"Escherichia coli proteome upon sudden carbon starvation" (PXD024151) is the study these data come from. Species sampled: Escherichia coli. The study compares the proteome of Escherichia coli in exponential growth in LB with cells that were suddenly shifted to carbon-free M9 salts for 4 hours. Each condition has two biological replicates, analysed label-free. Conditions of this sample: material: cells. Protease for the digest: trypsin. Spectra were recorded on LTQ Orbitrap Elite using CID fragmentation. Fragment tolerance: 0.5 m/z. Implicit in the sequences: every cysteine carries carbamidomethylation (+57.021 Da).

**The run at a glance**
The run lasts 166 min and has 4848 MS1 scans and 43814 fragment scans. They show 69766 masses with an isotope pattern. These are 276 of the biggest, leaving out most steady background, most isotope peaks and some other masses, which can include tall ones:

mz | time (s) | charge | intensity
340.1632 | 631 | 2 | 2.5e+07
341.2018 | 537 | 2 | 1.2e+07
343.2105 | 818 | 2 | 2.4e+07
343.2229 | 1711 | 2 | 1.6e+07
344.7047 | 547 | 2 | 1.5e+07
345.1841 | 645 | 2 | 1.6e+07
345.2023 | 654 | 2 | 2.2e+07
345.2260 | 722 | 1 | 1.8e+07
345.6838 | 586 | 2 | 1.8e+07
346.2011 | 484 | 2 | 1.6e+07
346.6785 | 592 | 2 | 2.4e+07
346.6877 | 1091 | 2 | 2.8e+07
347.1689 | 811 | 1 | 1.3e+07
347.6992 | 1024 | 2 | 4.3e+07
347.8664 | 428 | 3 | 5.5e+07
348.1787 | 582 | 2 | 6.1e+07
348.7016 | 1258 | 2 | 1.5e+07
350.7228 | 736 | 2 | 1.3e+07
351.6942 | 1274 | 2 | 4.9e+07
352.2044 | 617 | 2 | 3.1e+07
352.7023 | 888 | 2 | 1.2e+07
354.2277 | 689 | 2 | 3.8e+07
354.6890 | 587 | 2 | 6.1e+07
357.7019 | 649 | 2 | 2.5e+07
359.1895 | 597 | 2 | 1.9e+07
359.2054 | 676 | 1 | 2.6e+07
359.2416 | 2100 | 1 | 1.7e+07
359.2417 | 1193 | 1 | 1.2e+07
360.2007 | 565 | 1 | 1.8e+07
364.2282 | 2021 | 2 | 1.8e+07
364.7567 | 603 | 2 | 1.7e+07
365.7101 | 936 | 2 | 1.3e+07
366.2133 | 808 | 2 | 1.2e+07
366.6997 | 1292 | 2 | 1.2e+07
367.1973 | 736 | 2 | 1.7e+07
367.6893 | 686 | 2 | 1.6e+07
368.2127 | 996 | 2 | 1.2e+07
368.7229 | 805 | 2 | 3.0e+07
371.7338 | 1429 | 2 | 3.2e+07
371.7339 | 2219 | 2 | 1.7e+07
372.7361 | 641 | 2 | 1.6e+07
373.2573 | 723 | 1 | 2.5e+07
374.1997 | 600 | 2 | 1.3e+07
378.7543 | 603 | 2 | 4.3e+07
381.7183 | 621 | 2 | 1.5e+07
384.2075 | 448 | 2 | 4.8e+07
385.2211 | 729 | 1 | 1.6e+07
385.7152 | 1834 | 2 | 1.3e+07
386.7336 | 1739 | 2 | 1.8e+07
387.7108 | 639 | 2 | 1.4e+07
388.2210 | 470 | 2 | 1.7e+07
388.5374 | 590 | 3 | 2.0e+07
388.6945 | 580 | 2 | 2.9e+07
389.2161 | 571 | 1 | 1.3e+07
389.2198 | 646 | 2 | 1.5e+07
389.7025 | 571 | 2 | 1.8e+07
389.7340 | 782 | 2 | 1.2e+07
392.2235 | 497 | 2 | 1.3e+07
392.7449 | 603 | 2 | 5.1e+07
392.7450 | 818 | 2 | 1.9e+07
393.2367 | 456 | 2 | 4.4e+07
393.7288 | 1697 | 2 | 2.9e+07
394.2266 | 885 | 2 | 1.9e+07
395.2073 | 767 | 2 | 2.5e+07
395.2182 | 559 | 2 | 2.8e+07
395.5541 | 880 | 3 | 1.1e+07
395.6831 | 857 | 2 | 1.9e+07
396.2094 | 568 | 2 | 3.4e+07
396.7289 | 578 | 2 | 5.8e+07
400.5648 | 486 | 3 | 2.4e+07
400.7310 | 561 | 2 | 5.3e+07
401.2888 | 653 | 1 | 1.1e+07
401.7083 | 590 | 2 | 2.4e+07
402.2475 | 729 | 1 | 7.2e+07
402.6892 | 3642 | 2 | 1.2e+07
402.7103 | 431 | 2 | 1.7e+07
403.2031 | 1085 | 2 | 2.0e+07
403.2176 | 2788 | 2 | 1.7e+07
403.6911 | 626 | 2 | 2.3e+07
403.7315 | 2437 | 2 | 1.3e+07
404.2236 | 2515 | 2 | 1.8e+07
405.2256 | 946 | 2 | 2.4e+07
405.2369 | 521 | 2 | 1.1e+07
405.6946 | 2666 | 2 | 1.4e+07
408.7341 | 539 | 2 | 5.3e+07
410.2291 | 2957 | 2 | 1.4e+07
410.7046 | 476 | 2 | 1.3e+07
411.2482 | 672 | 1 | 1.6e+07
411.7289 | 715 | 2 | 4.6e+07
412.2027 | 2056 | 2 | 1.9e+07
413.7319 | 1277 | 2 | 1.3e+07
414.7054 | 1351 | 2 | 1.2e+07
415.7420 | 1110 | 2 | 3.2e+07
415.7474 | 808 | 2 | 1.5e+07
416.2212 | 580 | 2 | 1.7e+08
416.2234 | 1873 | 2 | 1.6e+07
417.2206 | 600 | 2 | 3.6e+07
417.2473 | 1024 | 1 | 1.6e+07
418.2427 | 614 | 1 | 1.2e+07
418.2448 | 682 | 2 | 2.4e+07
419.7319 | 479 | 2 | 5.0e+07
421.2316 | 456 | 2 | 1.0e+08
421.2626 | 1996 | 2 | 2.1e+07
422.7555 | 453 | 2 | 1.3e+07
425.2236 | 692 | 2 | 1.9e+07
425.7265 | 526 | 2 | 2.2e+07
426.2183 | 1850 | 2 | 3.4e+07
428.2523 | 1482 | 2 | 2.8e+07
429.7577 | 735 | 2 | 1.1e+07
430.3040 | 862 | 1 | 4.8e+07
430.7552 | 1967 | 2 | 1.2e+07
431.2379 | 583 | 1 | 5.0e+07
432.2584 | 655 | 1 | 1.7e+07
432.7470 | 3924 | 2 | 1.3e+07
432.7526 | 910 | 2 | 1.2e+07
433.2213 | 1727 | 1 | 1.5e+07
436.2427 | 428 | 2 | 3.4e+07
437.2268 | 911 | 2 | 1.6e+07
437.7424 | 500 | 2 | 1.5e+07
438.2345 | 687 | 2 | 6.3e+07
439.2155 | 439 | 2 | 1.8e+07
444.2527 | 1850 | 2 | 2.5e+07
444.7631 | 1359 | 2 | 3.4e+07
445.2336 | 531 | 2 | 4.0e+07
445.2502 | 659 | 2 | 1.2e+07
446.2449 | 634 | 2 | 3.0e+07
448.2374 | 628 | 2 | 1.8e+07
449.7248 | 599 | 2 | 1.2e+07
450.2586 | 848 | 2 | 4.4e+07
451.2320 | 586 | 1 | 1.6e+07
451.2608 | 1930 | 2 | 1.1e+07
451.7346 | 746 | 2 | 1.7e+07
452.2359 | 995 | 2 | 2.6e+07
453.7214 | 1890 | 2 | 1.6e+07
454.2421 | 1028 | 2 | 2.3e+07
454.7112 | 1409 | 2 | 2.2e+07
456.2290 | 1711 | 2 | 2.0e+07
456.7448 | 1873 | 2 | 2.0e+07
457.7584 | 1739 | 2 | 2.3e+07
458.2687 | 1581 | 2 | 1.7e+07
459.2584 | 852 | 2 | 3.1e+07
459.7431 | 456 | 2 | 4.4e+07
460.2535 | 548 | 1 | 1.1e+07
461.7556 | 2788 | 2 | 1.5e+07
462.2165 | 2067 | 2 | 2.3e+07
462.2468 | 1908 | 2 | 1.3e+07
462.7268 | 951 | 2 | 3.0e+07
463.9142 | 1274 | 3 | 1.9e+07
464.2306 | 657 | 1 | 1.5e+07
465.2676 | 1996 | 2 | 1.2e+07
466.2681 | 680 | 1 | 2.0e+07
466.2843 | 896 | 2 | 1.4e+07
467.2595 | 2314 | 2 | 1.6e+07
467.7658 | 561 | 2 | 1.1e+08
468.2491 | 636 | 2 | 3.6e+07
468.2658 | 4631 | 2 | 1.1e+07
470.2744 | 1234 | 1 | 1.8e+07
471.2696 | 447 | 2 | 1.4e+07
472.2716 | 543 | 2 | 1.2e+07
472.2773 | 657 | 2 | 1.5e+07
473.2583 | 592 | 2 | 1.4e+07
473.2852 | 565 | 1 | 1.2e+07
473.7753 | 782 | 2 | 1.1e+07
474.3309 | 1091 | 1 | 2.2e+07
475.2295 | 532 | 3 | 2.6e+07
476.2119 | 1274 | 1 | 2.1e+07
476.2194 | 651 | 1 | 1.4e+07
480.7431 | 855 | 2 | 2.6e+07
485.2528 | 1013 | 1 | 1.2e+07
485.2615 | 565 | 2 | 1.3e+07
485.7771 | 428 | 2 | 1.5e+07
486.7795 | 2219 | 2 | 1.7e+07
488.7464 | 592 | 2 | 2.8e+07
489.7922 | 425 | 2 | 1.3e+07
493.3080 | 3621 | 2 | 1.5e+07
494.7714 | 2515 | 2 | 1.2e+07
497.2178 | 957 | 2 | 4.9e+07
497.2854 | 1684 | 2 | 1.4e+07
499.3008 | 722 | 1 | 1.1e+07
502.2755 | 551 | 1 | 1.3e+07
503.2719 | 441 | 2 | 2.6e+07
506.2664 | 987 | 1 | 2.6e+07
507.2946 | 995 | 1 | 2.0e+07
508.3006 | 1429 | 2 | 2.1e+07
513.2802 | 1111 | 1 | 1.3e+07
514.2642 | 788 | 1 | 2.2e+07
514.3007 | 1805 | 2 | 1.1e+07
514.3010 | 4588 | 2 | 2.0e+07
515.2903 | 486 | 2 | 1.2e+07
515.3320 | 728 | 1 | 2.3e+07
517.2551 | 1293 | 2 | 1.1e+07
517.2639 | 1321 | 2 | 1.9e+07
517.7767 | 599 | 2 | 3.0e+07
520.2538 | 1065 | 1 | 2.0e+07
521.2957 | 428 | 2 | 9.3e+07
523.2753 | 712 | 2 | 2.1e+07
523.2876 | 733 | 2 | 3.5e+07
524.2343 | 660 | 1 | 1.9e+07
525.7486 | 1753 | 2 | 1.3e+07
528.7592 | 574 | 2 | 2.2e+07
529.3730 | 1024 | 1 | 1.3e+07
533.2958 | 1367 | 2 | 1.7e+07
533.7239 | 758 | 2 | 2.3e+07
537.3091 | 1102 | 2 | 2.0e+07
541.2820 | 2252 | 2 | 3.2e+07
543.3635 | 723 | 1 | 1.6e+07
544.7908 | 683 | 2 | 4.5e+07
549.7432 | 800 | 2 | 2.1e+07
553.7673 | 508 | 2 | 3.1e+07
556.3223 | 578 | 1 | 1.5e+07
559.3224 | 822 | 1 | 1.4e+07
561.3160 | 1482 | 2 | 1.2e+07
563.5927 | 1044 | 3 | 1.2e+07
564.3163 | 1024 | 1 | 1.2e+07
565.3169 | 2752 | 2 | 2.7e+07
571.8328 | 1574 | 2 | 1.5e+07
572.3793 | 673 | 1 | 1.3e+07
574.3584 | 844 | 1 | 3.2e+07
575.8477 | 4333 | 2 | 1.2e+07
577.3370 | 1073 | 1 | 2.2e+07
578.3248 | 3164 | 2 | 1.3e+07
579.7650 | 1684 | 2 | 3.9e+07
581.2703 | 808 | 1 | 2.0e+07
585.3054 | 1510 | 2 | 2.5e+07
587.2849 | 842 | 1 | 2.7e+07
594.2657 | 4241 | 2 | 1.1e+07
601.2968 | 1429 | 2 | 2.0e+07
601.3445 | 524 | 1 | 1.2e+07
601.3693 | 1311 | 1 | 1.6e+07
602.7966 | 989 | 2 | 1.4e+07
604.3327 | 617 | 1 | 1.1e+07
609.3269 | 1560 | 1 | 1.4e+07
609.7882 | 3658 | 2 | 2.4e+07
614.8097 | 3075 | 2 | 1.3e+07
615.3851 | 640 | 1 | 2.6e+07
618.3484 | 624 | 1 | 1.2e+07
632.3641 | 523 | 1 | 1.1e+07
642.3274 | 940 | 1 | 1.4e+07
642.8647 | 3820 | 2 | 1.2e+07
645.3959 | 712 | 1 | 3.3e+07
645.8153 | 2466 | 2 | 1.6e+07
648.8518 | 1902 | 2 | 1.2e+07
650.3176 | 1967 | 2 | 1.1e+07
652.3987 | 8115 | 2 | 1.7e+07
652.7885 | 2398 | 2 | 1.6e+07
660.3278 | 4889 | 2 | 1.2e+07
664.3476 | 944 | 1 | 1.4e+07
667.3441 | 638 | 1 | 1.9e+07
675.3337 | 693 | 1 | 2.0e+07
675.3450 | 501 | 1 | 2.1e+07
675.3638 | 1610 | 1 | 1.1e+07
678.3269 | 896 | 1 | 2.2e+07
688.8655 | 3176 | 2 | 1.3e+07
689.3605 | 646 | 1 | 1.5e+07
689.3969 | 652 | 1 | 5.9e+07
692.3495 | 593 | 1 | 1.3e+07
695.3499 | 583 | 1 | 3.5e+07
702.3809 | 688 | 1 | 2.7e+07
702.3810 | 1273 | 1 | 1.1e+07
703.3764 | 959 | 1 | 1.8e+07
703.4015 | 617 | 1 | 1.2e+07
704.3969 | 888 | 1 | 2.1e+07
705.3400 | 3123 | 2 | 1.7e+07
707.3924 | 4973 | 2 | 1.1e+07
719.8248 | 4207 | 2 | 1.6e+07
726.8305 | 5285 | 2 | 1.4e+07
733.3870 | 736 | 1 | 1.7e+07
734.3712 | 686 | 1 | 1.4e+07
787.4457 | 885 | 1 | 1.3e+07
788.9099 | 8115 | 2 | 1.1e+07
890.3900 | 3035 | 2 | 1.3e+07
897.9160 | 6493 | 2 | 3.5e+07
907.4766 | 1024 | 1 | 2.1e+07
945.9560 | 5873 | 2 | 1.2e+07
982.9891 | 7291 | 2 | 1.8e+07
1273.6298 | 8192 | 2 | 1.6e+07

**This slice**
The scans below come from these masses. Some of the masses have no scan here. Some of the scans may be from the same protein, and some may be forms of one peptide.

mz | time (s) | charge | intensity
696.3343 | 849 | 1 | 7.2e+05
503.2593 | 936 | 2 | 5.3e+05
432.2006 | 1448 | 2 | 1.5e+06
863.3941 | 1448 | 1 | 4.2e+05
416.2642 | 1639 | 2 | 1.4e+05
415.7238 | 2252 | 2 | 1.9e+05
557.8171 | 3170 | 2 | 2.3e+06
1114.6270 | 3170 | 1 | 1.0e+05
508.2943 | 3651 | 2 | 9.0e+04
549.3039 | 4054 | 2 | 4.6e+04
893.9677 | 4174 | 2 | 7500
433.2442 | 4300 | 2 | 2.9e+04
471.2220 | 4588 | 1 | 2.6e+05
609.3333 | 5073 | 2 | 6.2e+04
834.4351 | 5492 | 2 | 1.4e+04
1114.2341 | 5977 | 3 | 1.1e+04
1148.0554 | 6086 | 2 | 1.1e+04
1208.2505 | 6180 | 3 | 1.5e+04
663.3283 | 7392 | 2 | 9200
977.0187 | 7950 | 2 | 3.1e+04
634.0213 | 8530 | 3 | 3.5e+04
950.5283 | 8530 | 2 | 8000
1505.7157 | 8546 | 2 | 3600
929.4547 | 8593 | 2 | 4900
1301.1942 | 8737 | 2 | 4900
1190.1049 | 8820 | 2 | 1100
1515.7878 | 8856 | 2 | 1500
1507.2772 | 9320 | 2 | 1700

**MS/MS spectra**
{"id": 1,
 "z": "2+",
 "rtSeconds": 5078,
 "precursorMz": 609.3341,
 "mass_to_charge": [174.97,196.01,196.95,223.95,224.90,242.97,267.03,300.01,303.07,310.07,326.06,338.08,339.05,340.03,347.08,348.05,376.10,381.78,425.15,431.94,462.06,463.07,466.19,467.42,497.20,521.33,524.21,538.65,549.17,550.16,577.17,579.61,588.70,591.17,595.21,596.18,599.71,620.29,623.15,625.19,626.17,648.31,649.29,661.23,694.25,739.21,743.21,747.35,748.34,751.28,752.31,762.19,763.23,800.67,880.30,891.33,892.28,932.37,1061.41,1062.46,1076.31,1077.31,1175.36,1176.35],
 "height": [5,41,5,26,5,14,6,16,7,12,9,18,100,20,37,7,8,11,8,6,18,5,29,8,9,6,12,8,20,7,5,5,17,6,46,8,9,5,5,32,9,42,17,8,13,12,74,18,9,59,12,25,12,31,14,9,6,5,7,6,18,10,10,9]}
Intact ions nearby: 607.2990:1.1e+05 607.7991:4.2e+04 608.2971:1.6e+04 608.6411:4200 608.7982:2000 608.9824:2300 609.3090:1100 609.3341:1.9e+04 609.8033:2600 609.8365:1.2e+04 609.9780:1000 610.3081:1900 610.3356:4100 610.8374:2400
Peptide candidates:
#1 (-17.03)-QILEGVEYKR (confidence 0.99)
Peak identities:
y6 751.28
y4 595.21
y3 466.19
b3 338.08
y7 880.30
y5 694.25
b5 524.21
a3 310.07
b7 752.31
y8²⁺ 497.20
y4 13C 596.18
y6²⁺ 376.10
y2 303.07
y1 174.97
b6 623.15
y4-H2O 577.17

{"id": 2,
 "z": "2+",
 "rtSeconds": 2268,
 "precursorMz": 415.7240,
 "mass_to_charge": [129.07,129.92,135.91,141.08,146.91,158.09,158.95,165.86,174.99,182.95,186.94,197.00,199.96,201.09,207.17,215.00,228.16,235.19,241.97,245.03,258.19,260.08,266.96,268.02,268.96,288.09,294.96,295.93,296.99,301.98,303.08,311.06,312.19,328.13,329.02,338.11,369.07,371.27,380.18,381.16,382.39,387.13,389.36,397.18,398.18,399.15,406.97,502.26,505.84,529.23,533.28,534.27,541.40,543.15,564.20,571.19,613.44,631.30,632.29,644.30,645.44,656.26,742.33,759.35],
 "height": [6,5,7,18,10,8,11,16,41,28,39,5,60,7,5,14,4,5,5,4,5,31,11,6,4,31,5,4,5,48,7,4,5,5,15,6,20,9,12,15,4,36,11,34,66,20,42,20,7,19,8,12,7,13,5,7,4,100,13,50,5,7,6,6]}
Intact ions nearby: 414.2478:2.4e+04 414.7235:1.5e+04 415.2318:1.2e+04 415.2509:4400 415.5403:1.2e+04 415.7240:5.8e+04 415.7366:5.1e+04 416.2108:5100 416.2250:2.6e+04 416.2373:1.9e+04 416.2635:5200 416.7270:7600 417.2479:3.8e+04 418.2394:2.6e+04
Peptide candidates:
#1 ADDIQIR (confidence 0.95)
Peak identities:
y3-H2O 398.18
y5 644.30
b3 301.98
prec-H2O²⁺ 406.97
y1 174.99
b2 186.94
y2 288.09
y4 529.23
b5 543.15
y6²⁺ 380.18
a2 158.95
y6-H2O²⁺ 371.27
y1-NH3 158.09
b6 656.26
y6-NH3 742.33
y6 759.35
y5 13C 645.44

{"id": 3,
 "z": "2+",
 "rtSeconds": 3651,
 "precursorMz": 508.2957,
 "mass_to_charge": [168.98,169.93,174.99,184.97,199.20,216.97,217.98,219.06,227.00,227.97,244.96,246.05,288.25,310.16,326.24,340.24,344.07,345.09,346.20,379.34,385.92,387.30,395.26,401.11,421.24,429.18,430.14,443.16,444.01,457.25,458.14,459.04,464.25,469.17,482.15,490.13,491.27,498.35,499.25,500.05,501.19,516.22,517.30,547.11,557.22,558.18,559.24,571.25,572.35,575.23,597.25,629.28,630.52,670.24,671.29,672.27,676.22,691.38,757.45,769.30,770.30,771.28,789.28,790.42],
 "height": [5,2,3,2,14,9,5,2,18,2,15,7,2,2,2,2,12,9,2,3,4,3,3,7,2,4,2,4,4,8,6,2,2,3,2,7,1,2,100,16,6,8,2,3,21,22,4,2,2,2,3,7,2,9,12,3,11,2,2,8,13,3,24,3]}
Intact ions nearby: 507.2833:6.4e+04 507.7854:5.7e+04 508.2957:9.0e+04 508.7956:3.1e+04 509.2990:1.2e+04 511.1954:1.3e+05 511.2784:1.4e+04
Peptide candidates:
#1 EEKLDILR (confidence 0.99)
Peak identities:
prec-H2O²⁺ 499.25
y4 516.22
y5 629.28
y3 401.11
y1 174.99
b5-H2O 597.25
y2 288.25
y4 13C 517.30

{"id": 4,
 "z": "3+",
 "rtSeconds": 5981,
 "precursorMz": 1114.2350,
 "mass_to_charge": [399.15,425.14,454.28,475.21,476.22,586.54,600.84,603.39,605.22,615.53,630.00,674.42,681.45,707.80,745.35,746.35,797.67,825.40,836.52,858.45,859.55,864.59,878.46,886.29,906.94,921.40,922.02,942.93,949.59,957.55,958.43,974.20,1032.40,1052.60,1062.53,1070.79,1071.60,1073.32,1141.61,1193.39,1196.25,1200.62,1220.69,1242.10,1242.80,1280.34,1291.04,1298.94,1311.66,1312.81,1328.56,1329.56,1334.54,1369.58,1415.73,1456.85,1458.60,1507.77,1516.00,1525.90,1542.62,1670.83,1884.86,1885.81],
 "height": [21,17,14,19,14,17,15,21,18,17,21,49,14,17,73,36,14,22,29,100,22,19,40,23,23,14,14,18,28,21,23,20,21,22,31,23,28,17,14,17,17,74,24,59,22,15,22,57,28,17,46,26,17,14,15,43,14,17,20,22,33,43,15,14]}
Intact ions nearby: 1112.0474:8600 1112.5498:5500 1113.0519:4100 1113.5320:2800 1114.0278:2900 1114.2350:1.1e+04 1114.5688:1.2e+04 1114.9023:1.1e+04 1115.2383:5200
Peptide candidates:
#1 (-17.03)-QVHEQCLALHSQQQTLQQQDVLAAQSLQK (confidence 0.99)
Peak identities:
y8 858.45
y11 1200.62
y7 745.35
b21²⁺ 1242.10
b22²⁺ 1298.94
y6 674.42
y12 1328.56
y13 1456.85
y15 or b14 1670.83
b7 878.46
y7 13C 746.35
b13 1542.62
b9 1062.53
y12-NH3 1311.66
b8 or y25-H2O³⁺ 949.59
y12 13C 1329.56
b15²⁺ 886.29
y8 13C 859.55
y5 603.39
y9 957.55
y4 475.21
b16²⁺ 942.93
b5 605.22
y12-NH3 13C 1312.81
b12²⁺ 707.80
b23²⁺ 1334.54
b16 1884.86
a8 921.40
b16 13C 1885.81
b24²⁺ 1369.58

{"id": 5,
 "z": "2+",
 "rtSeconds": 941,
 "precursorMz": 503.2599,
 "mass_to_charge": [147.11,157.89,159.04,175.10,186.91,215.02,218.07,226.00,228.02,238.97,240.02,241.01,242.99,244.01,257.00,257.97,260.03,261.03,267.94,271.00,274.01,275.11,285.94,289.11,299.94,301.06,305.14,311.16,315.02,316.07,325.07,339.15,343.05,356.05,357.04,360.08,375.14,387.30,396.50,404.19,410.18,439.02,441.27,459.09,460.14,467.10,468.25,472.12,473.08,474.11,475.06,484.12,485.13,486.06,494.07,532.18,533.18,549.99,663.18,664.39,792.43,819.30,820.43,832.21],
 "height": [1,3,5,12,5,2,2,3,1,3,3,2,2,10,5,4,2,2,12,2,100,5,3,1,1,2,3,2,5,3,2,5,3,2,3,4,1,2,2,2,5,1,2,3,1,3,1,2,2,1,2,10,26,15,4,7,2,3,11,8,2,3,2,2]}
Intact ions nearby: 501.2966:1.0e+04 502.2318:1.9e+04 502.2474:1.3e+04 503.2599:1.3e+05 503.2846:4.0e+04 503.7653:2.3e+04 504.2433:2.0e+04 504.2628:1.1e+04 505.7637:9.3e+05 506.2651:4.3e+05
Peptide candidates:
#1 SVGVMGDGRK (confidence 0.90)
Peak identities:
y6 663.18
b3 244.01
y5 532.18
a4 315.02
a2 159.04
b2 186.91
y8²⁺ 410.18
y3 360.08
b3-H2O 226.00
y8 819.30
b4-H2O 325.07
y4 475.06
y5 13C 533.18

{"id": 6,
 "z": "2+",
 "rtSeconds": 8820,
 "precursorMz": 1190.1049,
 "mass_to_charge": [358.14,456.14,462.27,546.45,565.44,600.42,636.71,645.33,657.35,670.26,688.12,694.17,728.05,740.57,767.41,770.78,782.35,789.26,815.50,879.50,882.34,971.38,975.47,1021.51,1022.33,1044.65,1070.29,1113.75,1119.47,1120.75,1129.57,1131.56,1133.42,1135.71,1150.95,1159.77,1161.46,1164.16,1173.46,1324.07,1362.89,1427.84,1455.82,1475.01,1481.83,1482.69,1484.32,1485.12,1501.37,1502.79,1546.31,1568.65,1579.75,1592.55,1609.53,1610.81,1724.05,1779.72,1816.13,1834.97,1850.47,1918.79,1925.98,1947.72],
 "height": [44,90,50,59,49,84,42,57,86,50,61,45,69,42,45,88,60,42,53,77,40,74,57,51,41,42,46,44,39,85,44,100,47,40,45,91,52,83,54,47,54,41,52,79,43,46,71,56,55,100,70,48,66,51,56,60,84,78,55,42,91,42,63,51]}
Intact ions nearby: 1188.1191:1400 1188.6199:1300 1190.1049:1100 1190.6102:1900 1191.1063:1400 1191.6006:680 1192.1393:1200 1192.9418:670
Peptide candidates:
#1 GATLIGSGIETMQQISM(+15.99)VGNDLK (confidence 0.99)
Peak identities:
b12 1131.56
b8 657.35
y10 1120.75
b7 600.42
y16 1779.72
y8 879.50
y5 546.45
y6 645.33
y14 1609.53

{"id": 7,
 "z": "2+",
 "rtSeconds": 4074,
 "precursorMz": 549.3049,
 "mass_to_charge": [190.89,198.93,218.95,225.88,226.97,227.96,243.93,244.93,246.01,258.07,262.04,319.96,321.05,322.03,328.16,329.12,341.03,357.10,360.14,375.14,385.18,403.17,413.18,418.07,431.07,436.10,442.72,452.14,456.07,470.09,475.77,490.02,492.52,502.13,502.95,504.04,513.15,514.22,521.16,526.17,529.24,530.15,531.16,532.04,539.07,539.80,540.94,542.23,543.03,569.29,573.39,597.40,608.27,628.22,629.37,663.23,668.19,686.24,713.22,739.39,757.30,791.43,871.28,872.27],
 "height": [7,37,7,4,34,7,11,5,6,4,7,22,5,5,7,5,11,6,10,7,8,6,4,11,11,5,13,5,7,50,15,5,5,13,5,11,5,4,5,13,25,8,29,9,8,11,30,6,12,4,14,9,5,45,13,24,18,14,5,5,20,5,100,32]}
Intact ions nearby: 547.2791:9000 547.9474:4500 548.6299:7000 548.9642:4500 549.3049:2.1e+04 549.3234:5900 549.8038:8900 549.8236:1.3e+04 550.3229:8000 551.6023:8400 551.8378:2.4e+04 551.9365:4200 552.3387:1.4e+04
Peptide candidates:
#1 IINEVN(-17.03)GISR (confidence 0.70)
#2 something unlisted (confidence 0.30)
Peak identities:
y8 871.28
b4 470.09
y6 628.22
a2 198.93
b2 226.97
y8 13C 872.27
y5 529.24
y7 757.30
y6 13C 629.37
y2-H2O 243.93
b3 341.03
y5 13C 530.15
y3 375.14
y2 262.04
y3-H2O 357.10
b4-H2O 452.14
y8²⁺ 436.10
b5 569.29

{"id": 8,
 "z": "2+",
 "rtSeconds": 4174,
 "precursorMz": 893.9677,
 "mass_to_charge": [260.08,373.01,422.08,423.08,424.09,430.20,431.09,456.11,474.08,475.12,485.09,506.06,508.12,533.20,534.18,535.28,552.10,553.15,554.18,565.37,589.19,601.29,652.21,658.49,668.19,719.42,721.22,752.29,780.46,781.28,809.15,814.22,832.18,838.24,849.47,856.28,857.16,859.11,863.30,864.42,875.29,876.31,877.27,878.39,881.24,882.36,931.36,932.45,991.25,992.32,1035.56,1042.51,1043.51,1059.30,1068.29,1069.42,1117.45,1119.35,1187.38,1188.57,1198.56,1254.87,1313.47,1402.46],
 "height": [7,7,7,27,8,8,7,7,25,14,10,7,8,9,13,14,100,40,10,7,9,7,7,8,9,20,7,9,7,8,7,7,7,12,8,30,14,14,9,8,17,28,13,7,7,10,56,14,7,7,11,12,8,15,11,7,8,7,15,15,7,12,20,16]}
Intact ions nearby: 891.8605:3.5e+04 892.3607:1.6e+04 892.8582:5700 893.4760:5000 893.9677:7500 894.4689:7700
Peptide candidates:
#1 ANADLDKQPDSVSSVLK (confidence 0.90)
Peak identities:
y9 931.36
b8 856.28
a13 1313.47
y7 719.42
y10 1059.30
y11 1187.38
y9 13C 932.45
b8 13C 857.16
b8-H2O 838.24
b10 1068.29
b5 485.09
y5 533.20
y16-H2O²⁺ 849.47
y2 260.08
b10 13C 1069.42

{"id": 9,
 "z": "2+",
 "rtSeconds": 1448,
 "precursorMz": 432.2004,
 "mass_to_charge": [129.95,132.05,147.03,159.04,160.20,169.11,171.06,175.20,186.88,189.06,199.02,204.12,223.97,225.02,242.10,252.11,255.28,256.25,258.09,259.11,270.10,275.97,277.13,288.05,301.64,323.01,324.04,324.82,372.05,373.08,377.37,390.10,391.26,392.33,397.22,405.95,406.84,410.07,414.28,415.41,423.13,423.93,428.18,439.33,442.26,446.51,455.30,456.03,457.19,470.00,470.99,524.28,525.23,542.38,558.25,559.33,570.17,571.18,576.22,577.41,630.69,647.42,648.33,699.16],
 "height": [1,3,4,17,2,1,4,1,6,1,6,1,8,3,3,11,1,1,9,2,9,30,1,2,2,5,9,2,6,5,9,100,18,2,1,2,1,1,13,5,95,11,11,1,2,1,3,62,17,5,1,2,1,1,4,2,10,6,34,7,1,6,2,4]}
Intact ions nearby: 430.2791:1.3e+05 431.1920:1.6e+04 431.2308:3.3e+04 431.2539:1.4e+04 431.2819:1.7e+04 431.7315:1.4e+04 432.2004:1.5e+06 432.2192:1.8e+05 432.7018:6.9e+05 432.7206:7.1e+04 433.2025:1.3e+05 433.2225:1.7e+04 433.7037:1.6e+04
Peptide candidates:
#1 ESAWNEK (confidence 0.99)
Peak identities:
y3 390.10
prec-H2O²⁺ 423.13
b4-H2O 456.03
y4 576.22
y2 275.97
y3 13C 391.26
b4-H2O 13C 457.19
immonium W 159.04
b5-H2O 570.17
y2-H2O 258.09
b3-H2O 270.10
y5²⁺ 324.04
y4 13C 577.41
b2-H2O 199.02
y5 647.42
y3-H2O 372.05
y1 147.03
b6-H2O 699.16
y4-H2O 558.25
y5 13C 648.33

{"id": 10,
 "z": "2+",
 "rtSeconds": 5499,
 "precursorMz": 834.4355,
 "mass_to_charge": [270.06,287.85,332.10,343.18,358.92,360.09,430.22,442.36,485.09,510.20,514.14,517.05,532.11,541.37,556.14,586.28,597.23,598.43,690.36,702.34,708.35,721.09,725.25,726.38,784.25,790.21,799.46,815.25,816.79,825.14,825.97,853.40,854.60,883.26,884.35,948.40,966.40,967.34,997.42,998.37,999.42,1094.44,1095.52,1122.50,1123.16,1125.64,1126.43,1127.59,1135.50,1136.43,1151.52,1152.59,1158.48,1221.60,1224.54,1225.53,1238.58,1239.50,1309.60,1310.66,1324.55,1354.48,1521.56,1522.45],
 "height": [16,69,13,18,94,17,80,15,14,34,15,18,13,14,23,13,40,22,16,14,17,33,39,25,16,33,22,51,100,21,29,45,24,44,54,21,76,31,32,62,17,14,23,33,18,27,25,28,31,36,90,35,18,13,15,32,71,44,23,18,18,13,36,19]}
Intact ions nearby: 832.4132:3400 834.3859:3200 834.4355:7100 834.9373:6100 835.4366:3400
Peptide candidates:
#1 (+27.99)-MQAASGQLQQSHLLK (confidence 0.65)
#2 something unlisted (confidence 0.35)
Peak identities:
b3 358.92
y10 1151.52
b4 430.22
y8 966.40
y11 1238.58
b2 287.85
b8 815.25
y7 853.40
y11 13C 1239.50
y5 597.23
y6 725.25
b14 1521.56
y10 13C 1152.59
y4 510.20
y8 13C 967.34
y12 1309.60
b6-H2O 556.14
y8-H2O 948.40
prec-H2O²⁺ 825.14
b14 13C 1522.45
b5 517.05
b11 1158.48
y12 13C 1310.66
y6-NH3 708.35
b3 13C 360.09
b2-H2O 270.06
y9 1094.44
y11-NH3 1221.60

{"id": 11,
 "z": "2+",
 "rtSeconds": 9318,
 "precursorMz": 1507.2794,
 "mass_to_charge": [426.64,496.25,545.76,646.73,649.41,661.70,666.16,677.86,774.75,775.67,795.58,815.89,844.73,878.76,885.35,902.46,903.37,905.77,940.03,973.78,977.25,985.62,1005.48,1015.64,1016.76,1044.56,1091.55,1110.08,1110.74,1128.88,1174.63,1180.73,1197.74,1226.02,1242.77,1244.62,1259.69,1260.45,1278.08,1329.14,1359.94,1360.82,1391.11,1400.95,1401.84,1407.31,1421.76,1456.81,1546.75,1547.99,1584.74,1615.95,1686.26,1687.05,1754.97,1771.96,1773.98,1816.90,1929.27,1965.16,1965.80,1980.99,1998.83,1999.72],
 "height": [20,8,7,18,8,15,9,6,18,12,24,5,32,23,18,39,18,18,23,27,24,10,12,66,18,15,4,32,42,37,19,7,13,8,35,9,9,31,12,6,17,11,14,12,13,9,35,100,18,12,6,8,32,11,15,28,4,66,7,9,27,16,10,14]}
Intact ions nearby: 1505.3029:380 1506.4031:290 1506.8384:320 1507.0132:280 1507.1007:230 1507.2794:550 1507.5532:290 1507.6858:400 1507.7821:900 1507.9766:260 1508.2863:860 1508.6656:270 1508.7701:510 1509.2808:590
Peptide candidates:
#1 (-17.03)-QSILALGEPGTFMTQDVNIIQTQIEQR (confidence 0.99)
Peak identities:
y12 1456.81
y15 1816.90
y8 1015.64
y7 902.46
y9 1128.88
y10 1242.77
y14 1686.26
y19²⁺ 1110.08
b17 1771.96
y16-H2O²⁺ 973.78
b8 795.58
y20²⁺ 1174.63
y7 13C 903.37
y8 13C 1016.76
b19-H2O 1980.99
b17-NH3 1754.97
b19 13C 1999.72
a14 1401.84
b12 1197.74
b19 1998.83
y22²⁺ 1259.69
b7-NH3 649.41
b5 496.25
b12-NH3 1180.73
y13 1584.74

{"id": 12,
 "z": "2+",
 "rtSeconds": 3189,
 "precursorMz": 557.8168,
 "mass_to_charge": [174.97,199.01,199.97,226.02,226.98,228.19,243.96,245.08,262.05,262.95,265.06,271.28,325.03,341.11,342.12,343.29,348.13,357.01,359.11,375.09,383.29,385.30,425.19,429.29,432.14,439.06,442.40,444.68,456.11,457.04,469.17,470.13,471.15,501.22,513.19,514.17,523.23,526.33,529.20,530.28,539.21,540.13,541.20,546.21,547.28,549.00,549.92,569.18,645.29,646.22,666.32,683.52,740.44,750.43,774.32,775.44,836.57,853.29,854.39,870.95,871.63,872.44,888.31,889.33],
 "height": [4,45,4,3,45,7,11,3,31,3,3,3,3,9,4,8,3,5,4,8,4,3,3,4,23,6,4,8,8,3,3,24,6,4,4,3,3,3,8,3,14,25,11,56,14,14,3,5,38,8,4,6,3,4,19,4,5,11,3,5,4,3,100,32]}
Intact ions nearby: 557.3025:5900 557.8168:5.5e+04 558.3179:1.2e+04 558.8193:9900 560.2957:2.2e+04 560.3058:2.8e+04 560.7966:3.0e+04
Peptide candidates:
#1 IINEVNGISR (confidence 0.99)
Peak identities:
y8 888.31
y5 546.21
b2 226.98
a2 199.01
y6 645.29
y8 13C 889.33
y2 262.05
b4 470.13
y4 432.14
y7 774.32
prec-H2O²⁺ 549.00
y5 13C 547.28
y2-H2O 243.96
b8 853.29
b3 341.11
y8²⁺ 444.68
y3 375.09
y5-NH3 529.20
y6 13C 646.22
b4 13C 471.15
b5 569.18
y1 174.97
b6-NH3 666.32
y7 13C 775.44
y5-NH3 13C 530.28
b8 13C 854.39
b7 740.44

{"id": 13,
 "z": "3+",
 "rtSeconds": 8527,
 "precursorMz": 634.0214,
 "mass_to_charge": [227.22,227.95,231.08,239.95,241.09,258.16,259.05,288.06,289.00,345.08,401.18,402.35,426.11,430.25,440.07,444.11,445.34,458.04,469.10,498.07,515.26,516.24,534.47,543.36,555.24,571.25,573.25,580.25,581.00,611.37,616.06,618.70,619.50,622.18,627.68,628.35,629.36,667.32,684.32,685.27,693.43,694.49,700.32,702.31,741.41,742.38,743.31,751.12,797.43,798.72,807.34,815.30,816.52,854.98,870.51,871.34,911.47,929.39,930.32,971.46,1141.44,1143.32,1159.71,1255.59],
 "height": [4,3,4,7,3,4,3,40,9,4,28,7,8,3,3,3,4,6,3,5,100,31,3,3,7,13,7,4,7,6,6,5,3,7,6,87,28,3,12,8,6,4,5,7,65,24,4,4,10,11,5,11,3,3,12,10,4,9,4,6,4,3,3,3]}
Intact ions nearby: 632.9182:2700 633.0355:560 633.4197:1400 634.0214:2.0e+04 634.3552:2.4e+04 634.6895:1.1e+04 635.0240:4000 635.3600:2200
Peptide candidates:
#1 EKSVEELNTELLNLLR (confidence 0.99)
Peak identities:
y4 515.26
y5 628.35
y6 741.41
y2 288.06
y4 13C 516.24
y3 401.18
y5 13C 629.36
y6 13C 742.38
b10-H2O²⁺ 571.25
b12-H2O²⁺ or b6-H2O 684.32
y7 870.51
b7 815.30
b7-H2O 797.43
b8 929.39
b5 573.25
b6 702.31
b5-H2O 555.24
y3 13C 402.35
b12²⁺ 693.43
y8 971.46
y5-NH3 611.37
b10²⁺ 580.25
b8 13C 930.32
b10-H2O 1141.44
b3 345.08
y9²⁺ 543.36
b4 444.11
b11-NH3 1255.59

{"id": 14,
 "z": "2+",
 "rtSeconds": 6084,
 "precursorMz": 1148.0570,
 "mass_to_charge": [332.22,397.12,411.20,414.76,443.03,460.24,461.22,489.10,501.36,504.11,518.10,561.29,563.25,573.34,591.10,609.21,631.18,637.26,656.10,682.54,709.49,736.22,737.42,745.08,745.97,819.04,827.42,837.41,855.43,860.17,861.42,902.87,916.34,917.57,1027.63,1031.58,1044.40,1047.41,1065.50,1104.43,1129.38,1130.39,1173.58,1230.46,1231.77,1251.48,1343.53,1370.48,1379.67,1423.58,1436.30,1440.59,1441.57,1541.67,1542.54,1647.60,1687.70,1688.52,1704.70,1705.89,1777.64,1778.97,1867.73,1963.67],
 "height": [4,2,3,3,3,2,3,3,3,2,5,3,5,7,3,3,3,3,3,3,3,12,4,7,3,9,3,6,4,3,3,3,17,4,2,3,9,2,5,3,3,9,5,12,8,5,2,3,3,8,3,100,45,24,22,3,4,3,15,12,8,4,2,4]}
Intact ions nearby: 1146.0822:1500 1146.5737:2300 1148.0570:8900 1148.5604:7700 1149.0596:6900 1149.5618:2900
Peptide candidates:
#1 SMSDGIYTPLGEQGNNLSVGQK (confidence 0.99)
Peak identities:
y14 1440.59
y14 13C 1441.57
y15 1541.67
y15 13C 1542.54
y9 916.34
y16 1704.70
b7-H2O 736.22
y12 1230.46
y16 13C 1705.89
y10 1044.40
y14-NH3 1423.58
b17 1777.64
y11 1173.58
y5 518.10
b10 1065.50
a6 563.25
b12 1251.48
b19 1963.67
y16-NH3 1687.70
y6 631.18
b6 591.10
y16-NH3 13C 1688.52
b16-NH3 1647.60
b10-H2O 1047.41
y13 1343.53

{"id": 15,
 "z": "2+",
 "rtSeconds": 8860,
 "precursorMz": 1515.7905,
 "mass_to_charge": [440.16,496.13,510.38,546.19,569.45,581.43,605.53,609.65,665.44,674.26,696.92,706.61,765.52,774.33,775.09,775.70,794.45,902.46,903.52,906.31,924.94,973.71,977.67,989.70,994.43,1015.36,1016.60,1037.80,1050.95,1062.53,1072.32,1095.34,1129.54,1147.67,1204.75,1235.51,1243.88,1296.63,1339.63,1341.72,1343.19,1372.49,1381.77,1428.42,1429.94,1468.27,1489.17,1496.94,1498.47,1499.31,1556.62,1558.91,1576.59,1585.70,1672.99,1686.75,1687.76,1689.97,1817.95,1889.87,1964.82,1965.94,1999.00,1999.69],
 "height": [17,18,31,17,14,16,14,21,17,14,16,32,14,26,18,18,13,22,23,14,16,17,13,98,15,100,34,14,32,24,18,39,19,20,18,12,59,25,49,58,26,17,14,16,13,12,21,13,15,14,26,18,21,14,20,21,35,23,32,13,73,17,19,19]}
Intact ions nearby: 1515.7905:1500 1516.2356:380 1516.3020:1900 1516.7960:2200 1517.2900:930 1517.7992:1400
Peptide candidates:
#1 QSILALGEPGTFMTQDVNIIQTQIEQR (confidence 0.60)
#2 something unlisted (confidence 0.40)
Peak identities:
y8 1015.36
y11 1341.72
b15-H2O 1556.62
y6 774.33
b16 1689.97
y7 902.46
b19-NH3 1999.00
b5-NH3 496.13
y16-H2O²⁺ 973.71
b7-H2O 665.44
b8-H2O 794.45

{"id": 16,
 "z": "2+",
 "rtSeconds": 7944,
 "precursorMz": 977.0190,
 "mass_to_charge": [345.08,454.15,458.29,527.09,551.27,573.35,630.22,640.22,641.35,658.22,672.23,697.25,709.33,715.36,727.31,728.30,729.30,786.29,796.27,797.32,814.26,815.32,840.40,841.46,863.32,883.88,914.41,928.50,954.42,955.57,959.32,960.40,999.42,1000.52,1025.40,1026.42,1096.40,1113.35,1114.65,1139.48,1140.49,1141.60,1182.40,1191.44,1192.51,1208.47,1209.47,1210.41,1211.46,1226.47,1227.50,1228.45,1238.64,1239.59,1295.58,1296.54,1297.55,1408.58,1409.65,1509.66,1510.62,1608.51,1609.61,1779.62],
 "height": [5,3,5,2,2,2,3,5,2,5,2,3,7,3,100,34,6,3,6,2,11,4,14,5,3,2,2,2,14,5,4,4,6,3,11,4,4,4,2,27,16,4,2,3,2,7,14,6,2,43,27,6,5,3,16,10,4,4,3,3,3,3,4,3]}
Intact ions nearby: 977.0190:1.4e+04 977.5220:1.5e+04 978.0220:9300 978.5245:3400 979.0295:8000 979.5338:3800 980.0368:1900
Peptide candidates:
#1 DAAWTLGVNANLPGDIAVR (confidence 0.99)
Peak identities:
y7 727.31
b12 1226.47
y7 13C 728.30
y11 1139.48
b12 13C 1227.50
y11 13C 1140.49
y13 1295.58
y9 954.42
b12-NH3 1209.47
y8 840.40
b8 814.26
y10 1025.40
y13 13C 1296.54
y7-H2O 709.33
b12-H2O 1208.47
b8-H2O 796.27
b12-NH3 13C 1210.41
b10 999.42
y3 345.08
b6 658.22
y8 13C 841.46
y9 13C 955.57
y4 458.29
y12 1238.64
b6-H2O 640.22
y14 1408.58
y10 13C 1026.42
b11 1113.35
b11-NH3 1096.40
b8 13C 815.32
b7 715.36
b7-H2O 697.25
y14 13C 1409.65
y12 13C 1239.59
a8 786.29
y15 1509.66
b10 13C 1000.52
y15 13C 1510.62
b5-H2O 527.09
y5 573.35
b6-H2O 13C 641.35

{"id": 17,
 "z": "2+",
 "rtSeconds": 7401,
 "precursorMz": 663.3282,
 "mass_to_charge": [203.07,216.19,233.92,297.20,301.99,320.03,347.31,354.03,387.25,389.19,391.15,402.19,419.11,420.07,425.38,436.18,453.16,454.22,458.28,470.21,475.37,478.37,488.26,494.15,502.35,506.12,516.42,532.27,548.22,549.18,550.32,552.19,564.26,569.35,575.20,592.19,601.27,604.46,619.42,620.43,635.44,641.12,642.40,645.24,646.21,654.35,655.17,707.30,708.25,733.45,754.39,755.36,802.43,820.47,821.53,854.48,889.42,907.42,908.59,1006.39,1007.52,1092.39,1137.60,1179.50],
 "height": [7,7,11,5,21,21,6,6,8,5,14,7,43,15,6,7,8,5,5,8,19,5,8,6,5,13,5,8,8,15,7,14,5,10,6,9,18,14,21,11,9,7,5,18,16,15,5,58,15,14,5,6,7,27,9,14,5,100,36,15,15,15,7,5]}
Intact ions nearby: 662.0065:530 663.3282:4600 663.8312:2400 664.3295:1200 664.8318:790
Peptide candidates: unidentified

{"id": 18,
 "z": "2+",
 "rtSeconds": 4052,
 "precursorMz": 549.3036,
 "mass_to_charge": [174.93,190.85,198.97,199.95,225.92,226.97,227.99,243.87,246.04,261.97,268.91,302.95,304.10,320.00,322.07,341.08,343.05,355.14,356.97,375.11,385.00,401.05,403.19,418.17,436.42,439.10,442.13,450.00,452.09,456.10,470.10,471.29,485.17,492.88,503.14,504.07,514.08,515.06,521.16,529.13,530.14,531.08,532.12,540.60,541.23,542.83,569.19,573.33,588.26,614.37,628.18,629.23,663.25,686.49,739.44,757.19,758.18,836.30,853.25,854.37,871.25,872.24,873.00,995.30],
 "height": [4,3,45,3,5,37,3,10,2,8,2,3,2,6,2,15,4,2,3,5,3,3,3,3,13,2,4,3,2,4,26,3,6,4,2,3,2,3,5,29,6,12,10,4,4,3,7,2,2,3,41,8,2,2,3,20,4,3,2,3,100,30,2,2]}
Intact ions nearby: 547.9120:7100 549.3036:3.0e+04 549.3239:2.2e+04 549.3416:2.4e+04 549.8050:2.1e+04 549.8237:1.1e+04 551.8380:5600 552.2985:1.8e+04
Relative to scan 12, this peptide measures about 17.03 Da lighter. The peaks in common include scan 12's b2, b3, b4, b5, y1, y2 and y3. Shifted by that mass: that scan's b8 to 836.30, y5 to 529.13, y6 to 628.18, y7 to 757.19, y8 to 871.25.
Peptide candidates:
#1 IINEVN(-17.03)GISR (confidence 0.75)
#2 something unlisted (confidence 0.25)
Peak identities:
y8 871.25
a2 198.97
y6 628.18
b2 226.97
y8 13C 872.24
y5 529.13
b4 470.10
y7 757.19
b3 341.08
y8²⁺ 436.42
y2-H2O 243.87
y6 13C 629.23
y2 261.97
b5 569.19
y5 13C 530.14
y3 375.11
y1 174.93
a4 442.13
y7 13C 758.18
b8 836.30
b4 13C 471.29
y8-H2O 853.25
b4-H2O 452.09

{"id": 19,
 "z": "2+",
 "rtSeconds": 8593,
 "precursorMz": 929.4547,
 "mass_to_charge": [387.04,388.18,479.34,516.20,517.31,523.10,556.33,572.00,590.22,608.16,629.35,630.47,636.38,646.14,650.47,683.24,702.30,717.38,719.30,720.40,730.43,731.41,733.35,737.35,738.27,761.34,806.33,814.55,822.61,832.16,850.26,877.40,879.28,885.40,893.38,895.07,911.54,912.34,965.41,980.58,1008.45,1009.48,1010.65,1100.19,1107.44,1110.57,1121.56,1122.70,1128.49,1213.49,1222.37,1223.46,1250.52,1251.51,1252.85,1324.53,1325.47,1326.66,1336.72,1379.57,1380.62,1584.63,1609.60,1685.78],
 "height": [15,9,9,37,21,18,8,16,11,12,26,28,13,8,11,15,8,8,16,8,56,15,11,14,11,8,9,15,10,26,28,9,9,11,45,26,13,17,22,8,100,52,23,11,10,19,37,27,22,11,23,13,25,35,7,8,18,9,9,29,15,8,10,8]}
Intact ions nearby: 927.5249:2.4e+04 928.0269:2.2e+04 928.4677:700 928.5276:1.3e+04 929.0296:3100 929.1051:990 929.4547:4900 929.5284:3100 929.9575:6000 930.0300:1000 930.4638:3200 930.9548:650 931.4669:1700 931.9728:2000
Peptide candidates:
#1 (-17.03)-QIINAIDNMTDIEQEK (confidence 0.90)
Peak identities:
y4-NH3 516.20
y10 1222.37
b12 1325.47
b5 523.10
y3-NH3 387.04
y10 13C 1223.46
b6 636.38
a6 608.16
b7-H2O 733.35
y9 1107.44
b12 13C 1326.66
y5 646.14
y6 761.34

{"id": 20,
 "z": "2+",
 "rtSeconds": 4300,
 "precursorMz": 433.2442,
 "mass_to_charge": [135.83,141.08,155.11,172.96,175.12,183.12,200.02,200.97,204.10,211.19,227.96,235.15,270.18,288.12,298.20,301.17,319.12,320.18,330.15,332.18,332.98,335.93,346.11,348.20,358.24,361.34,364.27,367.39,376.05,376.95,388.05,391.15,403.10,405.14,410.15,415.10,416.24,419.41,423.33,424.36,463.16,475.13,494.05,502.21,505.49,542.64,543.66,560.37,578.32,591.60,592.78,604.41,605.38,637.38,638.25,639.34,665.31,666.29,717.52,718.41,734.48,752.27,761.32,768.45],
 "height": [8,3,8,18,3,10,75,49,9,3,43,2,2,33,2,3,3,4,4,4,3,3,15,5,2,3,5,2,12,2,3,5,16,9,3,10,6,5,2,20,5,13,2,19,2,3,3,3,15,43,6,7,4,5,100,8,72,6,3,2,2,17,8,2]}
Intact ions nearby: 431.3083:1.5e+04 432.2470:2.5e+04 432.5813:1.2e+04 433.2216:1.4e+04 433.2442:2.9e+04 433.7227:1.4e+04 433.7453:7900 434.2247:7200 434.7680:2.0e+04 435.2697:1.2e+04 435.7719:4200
Peptide candidates:
#1 ISYVDLR (confidence 0.99)
Peak identities:
y5 665.31
y2 288.12
prec-H2O²⁺ 424.36
y4 502.21
a2 172.96
y6 752.27
y3 403.10
b3-H2O 346.11
b5 578.32
b2-H2O 183.12
y5 13C 666.29
b4 463.16
y1 175.12
y2-H2O 270.18

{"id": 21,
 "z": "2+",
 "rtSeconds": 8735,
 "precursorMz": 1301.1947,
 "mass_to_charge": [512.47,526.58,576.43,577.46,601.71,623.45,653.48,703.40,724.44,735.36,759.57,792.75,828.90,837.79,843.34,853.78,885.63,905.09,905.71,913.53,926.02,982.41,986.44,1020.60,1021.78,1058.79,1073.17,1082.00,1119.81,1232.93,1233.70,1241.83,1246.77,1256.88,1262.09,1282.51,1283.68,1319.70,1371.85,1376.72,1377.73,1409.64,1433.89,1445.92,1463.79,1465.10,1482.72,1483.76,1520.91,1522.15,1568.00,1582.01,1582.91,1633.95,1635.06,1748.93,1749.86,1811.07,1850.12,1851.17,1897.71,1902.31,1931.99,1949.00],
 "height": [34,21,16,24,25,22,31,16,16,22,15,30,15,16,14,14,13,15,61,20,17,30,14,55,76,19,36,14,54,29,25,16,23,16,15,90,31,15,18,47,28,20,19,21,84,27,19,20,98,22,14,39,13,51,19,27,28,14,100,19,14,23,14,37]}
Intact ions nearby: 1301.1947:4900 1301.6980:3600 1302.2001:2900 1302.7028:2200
Peptide candidates:
#1 ELDVPVVTDLGSGSLVDLSQYGLPK (confidence 0.99)
Peak identities:
y18 1850.12
y15 1520.91
y14 1463.79
y8 905.71
y9 1020.60
y10 1119.81
y16 1633.95
y13 1376.72
b16 1582.01
y19 1949.00
y21²⁺ 1073.17
b6 653.48
y7 792.75
y11 1232.93
y13 13C 1377.73
y17 13C 1749.86
y17 1748.93
y5 577.46
y14-H2O 1445.92
b15 13C 1483.76
y18 13C 1851.17
y16 13C 1635.06
b15 1482.72
a7 724.44
y12 1319.70
b8 853.78
b16 13C 1582.91

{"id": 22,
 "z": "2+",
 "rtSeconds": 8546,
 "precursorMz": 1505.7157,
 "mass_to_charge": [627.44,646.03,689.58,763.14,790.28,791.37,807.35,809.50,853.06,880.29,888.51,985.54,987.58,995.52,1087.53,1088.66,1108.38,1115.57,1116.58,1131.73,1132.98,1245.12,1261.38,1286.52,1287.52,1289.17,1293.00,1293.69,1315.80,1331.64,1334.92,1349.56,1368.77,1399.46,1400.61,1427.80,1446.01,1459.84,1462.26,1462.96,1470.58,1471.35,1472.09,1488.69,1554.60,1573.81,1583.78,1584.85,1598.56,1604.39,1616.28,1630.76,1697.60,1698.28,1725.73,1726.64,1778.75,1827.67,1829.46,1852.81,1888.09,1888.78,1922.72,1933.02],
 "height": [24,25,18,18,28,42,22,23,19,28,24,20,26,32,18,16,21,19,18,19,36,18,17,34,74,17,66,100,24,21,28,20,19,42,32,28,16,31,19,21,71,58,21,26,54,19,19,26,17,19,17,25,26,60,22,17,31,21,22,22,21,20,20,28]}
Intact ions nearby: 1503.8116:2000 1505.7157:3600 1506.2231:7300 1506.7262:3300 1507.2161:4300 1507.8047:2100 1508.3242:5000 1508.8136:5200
Peptide candidates:
#1 VYYPAPFMTNENLALYQDAYEIGAEK (confidence 0.90)
Peak identities:
y13 1470.58
y23²⁺ 1293.00
y12 1399.46
y11 1286.52
y9 995.52
y12 13C 1400.61
y8 880.29
y15 1697.60
y6 646.03
y7 809.50
y17-H2O 1922.72
y14 1583.78

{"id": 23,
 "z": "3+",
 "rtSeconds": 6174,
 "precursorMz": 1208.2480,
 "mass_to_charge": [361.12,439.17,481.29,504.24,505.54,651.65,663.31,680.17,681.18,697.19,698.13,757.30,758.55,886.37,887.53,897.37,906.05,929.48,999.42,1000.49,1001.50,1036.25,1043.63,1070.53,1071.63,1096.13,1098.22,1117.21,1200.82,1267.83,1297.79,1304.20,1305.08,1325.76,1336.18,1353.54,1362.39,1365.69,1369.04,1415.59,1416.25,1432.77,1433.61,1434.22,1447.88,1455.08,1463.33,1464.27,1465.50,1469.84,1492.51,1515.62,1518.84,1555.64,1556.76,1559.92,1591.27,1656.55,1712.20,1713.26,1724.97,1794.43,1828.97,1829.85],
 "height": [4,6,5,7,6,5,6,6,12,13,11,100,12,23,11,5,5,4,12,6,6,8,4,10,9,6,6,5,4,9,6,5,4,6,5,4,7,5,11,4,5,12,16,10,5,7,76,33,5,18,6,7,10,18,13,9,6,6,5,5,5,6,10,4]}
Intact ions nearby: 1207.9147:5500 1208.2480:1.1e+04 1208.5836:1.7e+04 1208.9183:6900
Peptide candidates:
#1 AQLQ(+0.98)AGQPCPLCGSTSHPAVEAYQALEPGVNQSR (confidence 0.50)
#2 AQ(+0.98)LQAGQPCPLCGSTSHPAVEAYQALEPGVNQSR (confidence 0.25)
#3 AQLQAGQPCPLCGSTSHPAVEAYQALEPGVNQSR with an M+1 precursor (confidence 0.10)
#4 something unlisted (confidence 0.15)
Peak identities, assuming the first:
y7 757.30
y27²⁺ 1463.33
y8 886.37
y29²⁺ 1555.64
b14 1469.84
b27²⁺ 1433.61
y13 1432.77
b7-NH3 or y12²⁺ 681.18
y9 999.42
b26²⁺ 1369.04
y8 13C 887.53
y17 1828.97
y10 1070.53
b30²⁺ 1559.92
y4 504.24
b21²⁺ 1096.13
y30²⁺ 1591.27
y9 13C 1000.49
b33²⁺ 1724.97
b13-NH3 1365.69
y32²⁺ 1712.20
y17-H2O²⁺ 906.05
y13-NH3 1415.59
y17 13C 1829.85

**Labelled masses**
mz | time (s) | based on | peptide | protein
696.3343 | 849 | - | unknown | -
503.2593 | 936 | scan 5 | SVGVMGDGRK | guaA
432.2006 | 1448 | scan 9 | ESAWNEK | tktA
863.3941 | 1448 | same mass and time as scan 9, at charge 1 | ESAWNEK | tktA
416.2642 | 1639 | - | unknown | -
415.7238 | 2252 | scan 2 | ADDIQIR | panC
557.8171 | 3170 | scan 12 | IINEVNGISR | guaA
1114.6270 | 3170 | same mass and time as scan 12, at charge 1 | IINEVNGISR | guaA
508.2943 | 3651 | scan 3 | EEKLDILR | tldD
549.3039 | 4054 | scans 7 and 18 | IINEVN(-17.03)GISR (uncertain) | guaA, if the peptide is right
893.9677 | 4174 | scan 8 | ANADLDKQPDSVSSVLK | kdgR
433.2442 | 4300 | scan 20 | ISYVDLR | ftsQ
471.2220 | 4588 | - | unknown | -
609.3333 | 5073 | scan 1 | (-17.03)-QILEGVEYKR | kdgR
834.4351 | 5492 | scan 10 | (+27.99)-MQAASGQLQQSHLLK (uncertain) | rpmC, if the peptide is right
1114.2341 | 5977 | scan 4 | (-17.03)-QVHEQCLALHSQQQTLQQQDVLAAQSLQK | sbcC
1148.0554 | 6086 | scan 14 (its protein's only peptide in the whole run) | SMSDGIYTPLGEQGNNLSVGQK | mdlB (rests on one peptide)
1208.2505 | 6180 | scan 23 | AQLQ(+0.98)AGQPCPLCGSTSHPAVEAYQALEPGVNQSR (modification uncertain) | sbcC
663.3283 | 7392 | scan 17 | unknown | -
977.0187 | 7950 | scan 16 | DAAWTLGVNANLPGDIAVR | truA
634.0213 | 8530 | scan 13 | EKSVEELNTELLNLLR | rpmC
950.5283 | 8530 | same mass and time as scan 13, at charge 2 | EKSVEELNTELLNLLR | rpmC
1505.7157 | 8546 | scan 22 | VYYPAPFMTNENLALYQDAYEIGAEK | nrdE
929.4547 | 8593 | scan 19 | (-17.03)-QIINAIDNMTDIEQEK | yfeD
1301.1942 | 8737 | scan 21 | ELDVPVVTDLGSGSLVDLSQYGLPK | selA
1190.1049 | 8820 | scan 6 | GATLIGSGIETMQQISM(+15.99)VGNDLK | tldD
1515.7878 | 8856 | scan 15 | QSILALGEPGTFMTQDVNIIQTQIEQR (uncertain) | ftsQ, if the peptide is right
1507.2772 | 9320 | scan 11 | (-17.03)-QSILALGEPGTFMTQDVNIIQTQIEQR | ftsQ

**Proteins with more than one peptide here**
- Scans 1 and 8: 2 peptides of HTH-type transcriptional regulator KdgR (kdgR, P76268). These scans cover residues 2-18 and 162-171 of its 263 residues.
- Scans 3 and 6: 2 peptides of Metalloprotease TldD (tldD, P0AGG8). These scans cover residues 132-139 and 424-446 of its 481 residues.
- Scans 4 and 23: 2 peptides of Nuclease SbcCD subunit C (sbcC, P13458). These scans cover residues 498-531 and 721-749 of its 1048 residues.
- Scans 5 and 12: 2 peptides of GMP synthase [glutamine-hydrolyzing] (guaA, P04079). These scans cover residues 456-465 and 500-509 of its 525 residues. Scans 7 and 18 may belong here too.
- Scans 11 and 20: 2 peptides of Cell division protein FtsQ (ftsQ, P06136). These scans cover residues 76-102 and 241-247 of its 276 residues. Scan 15 may belong here too.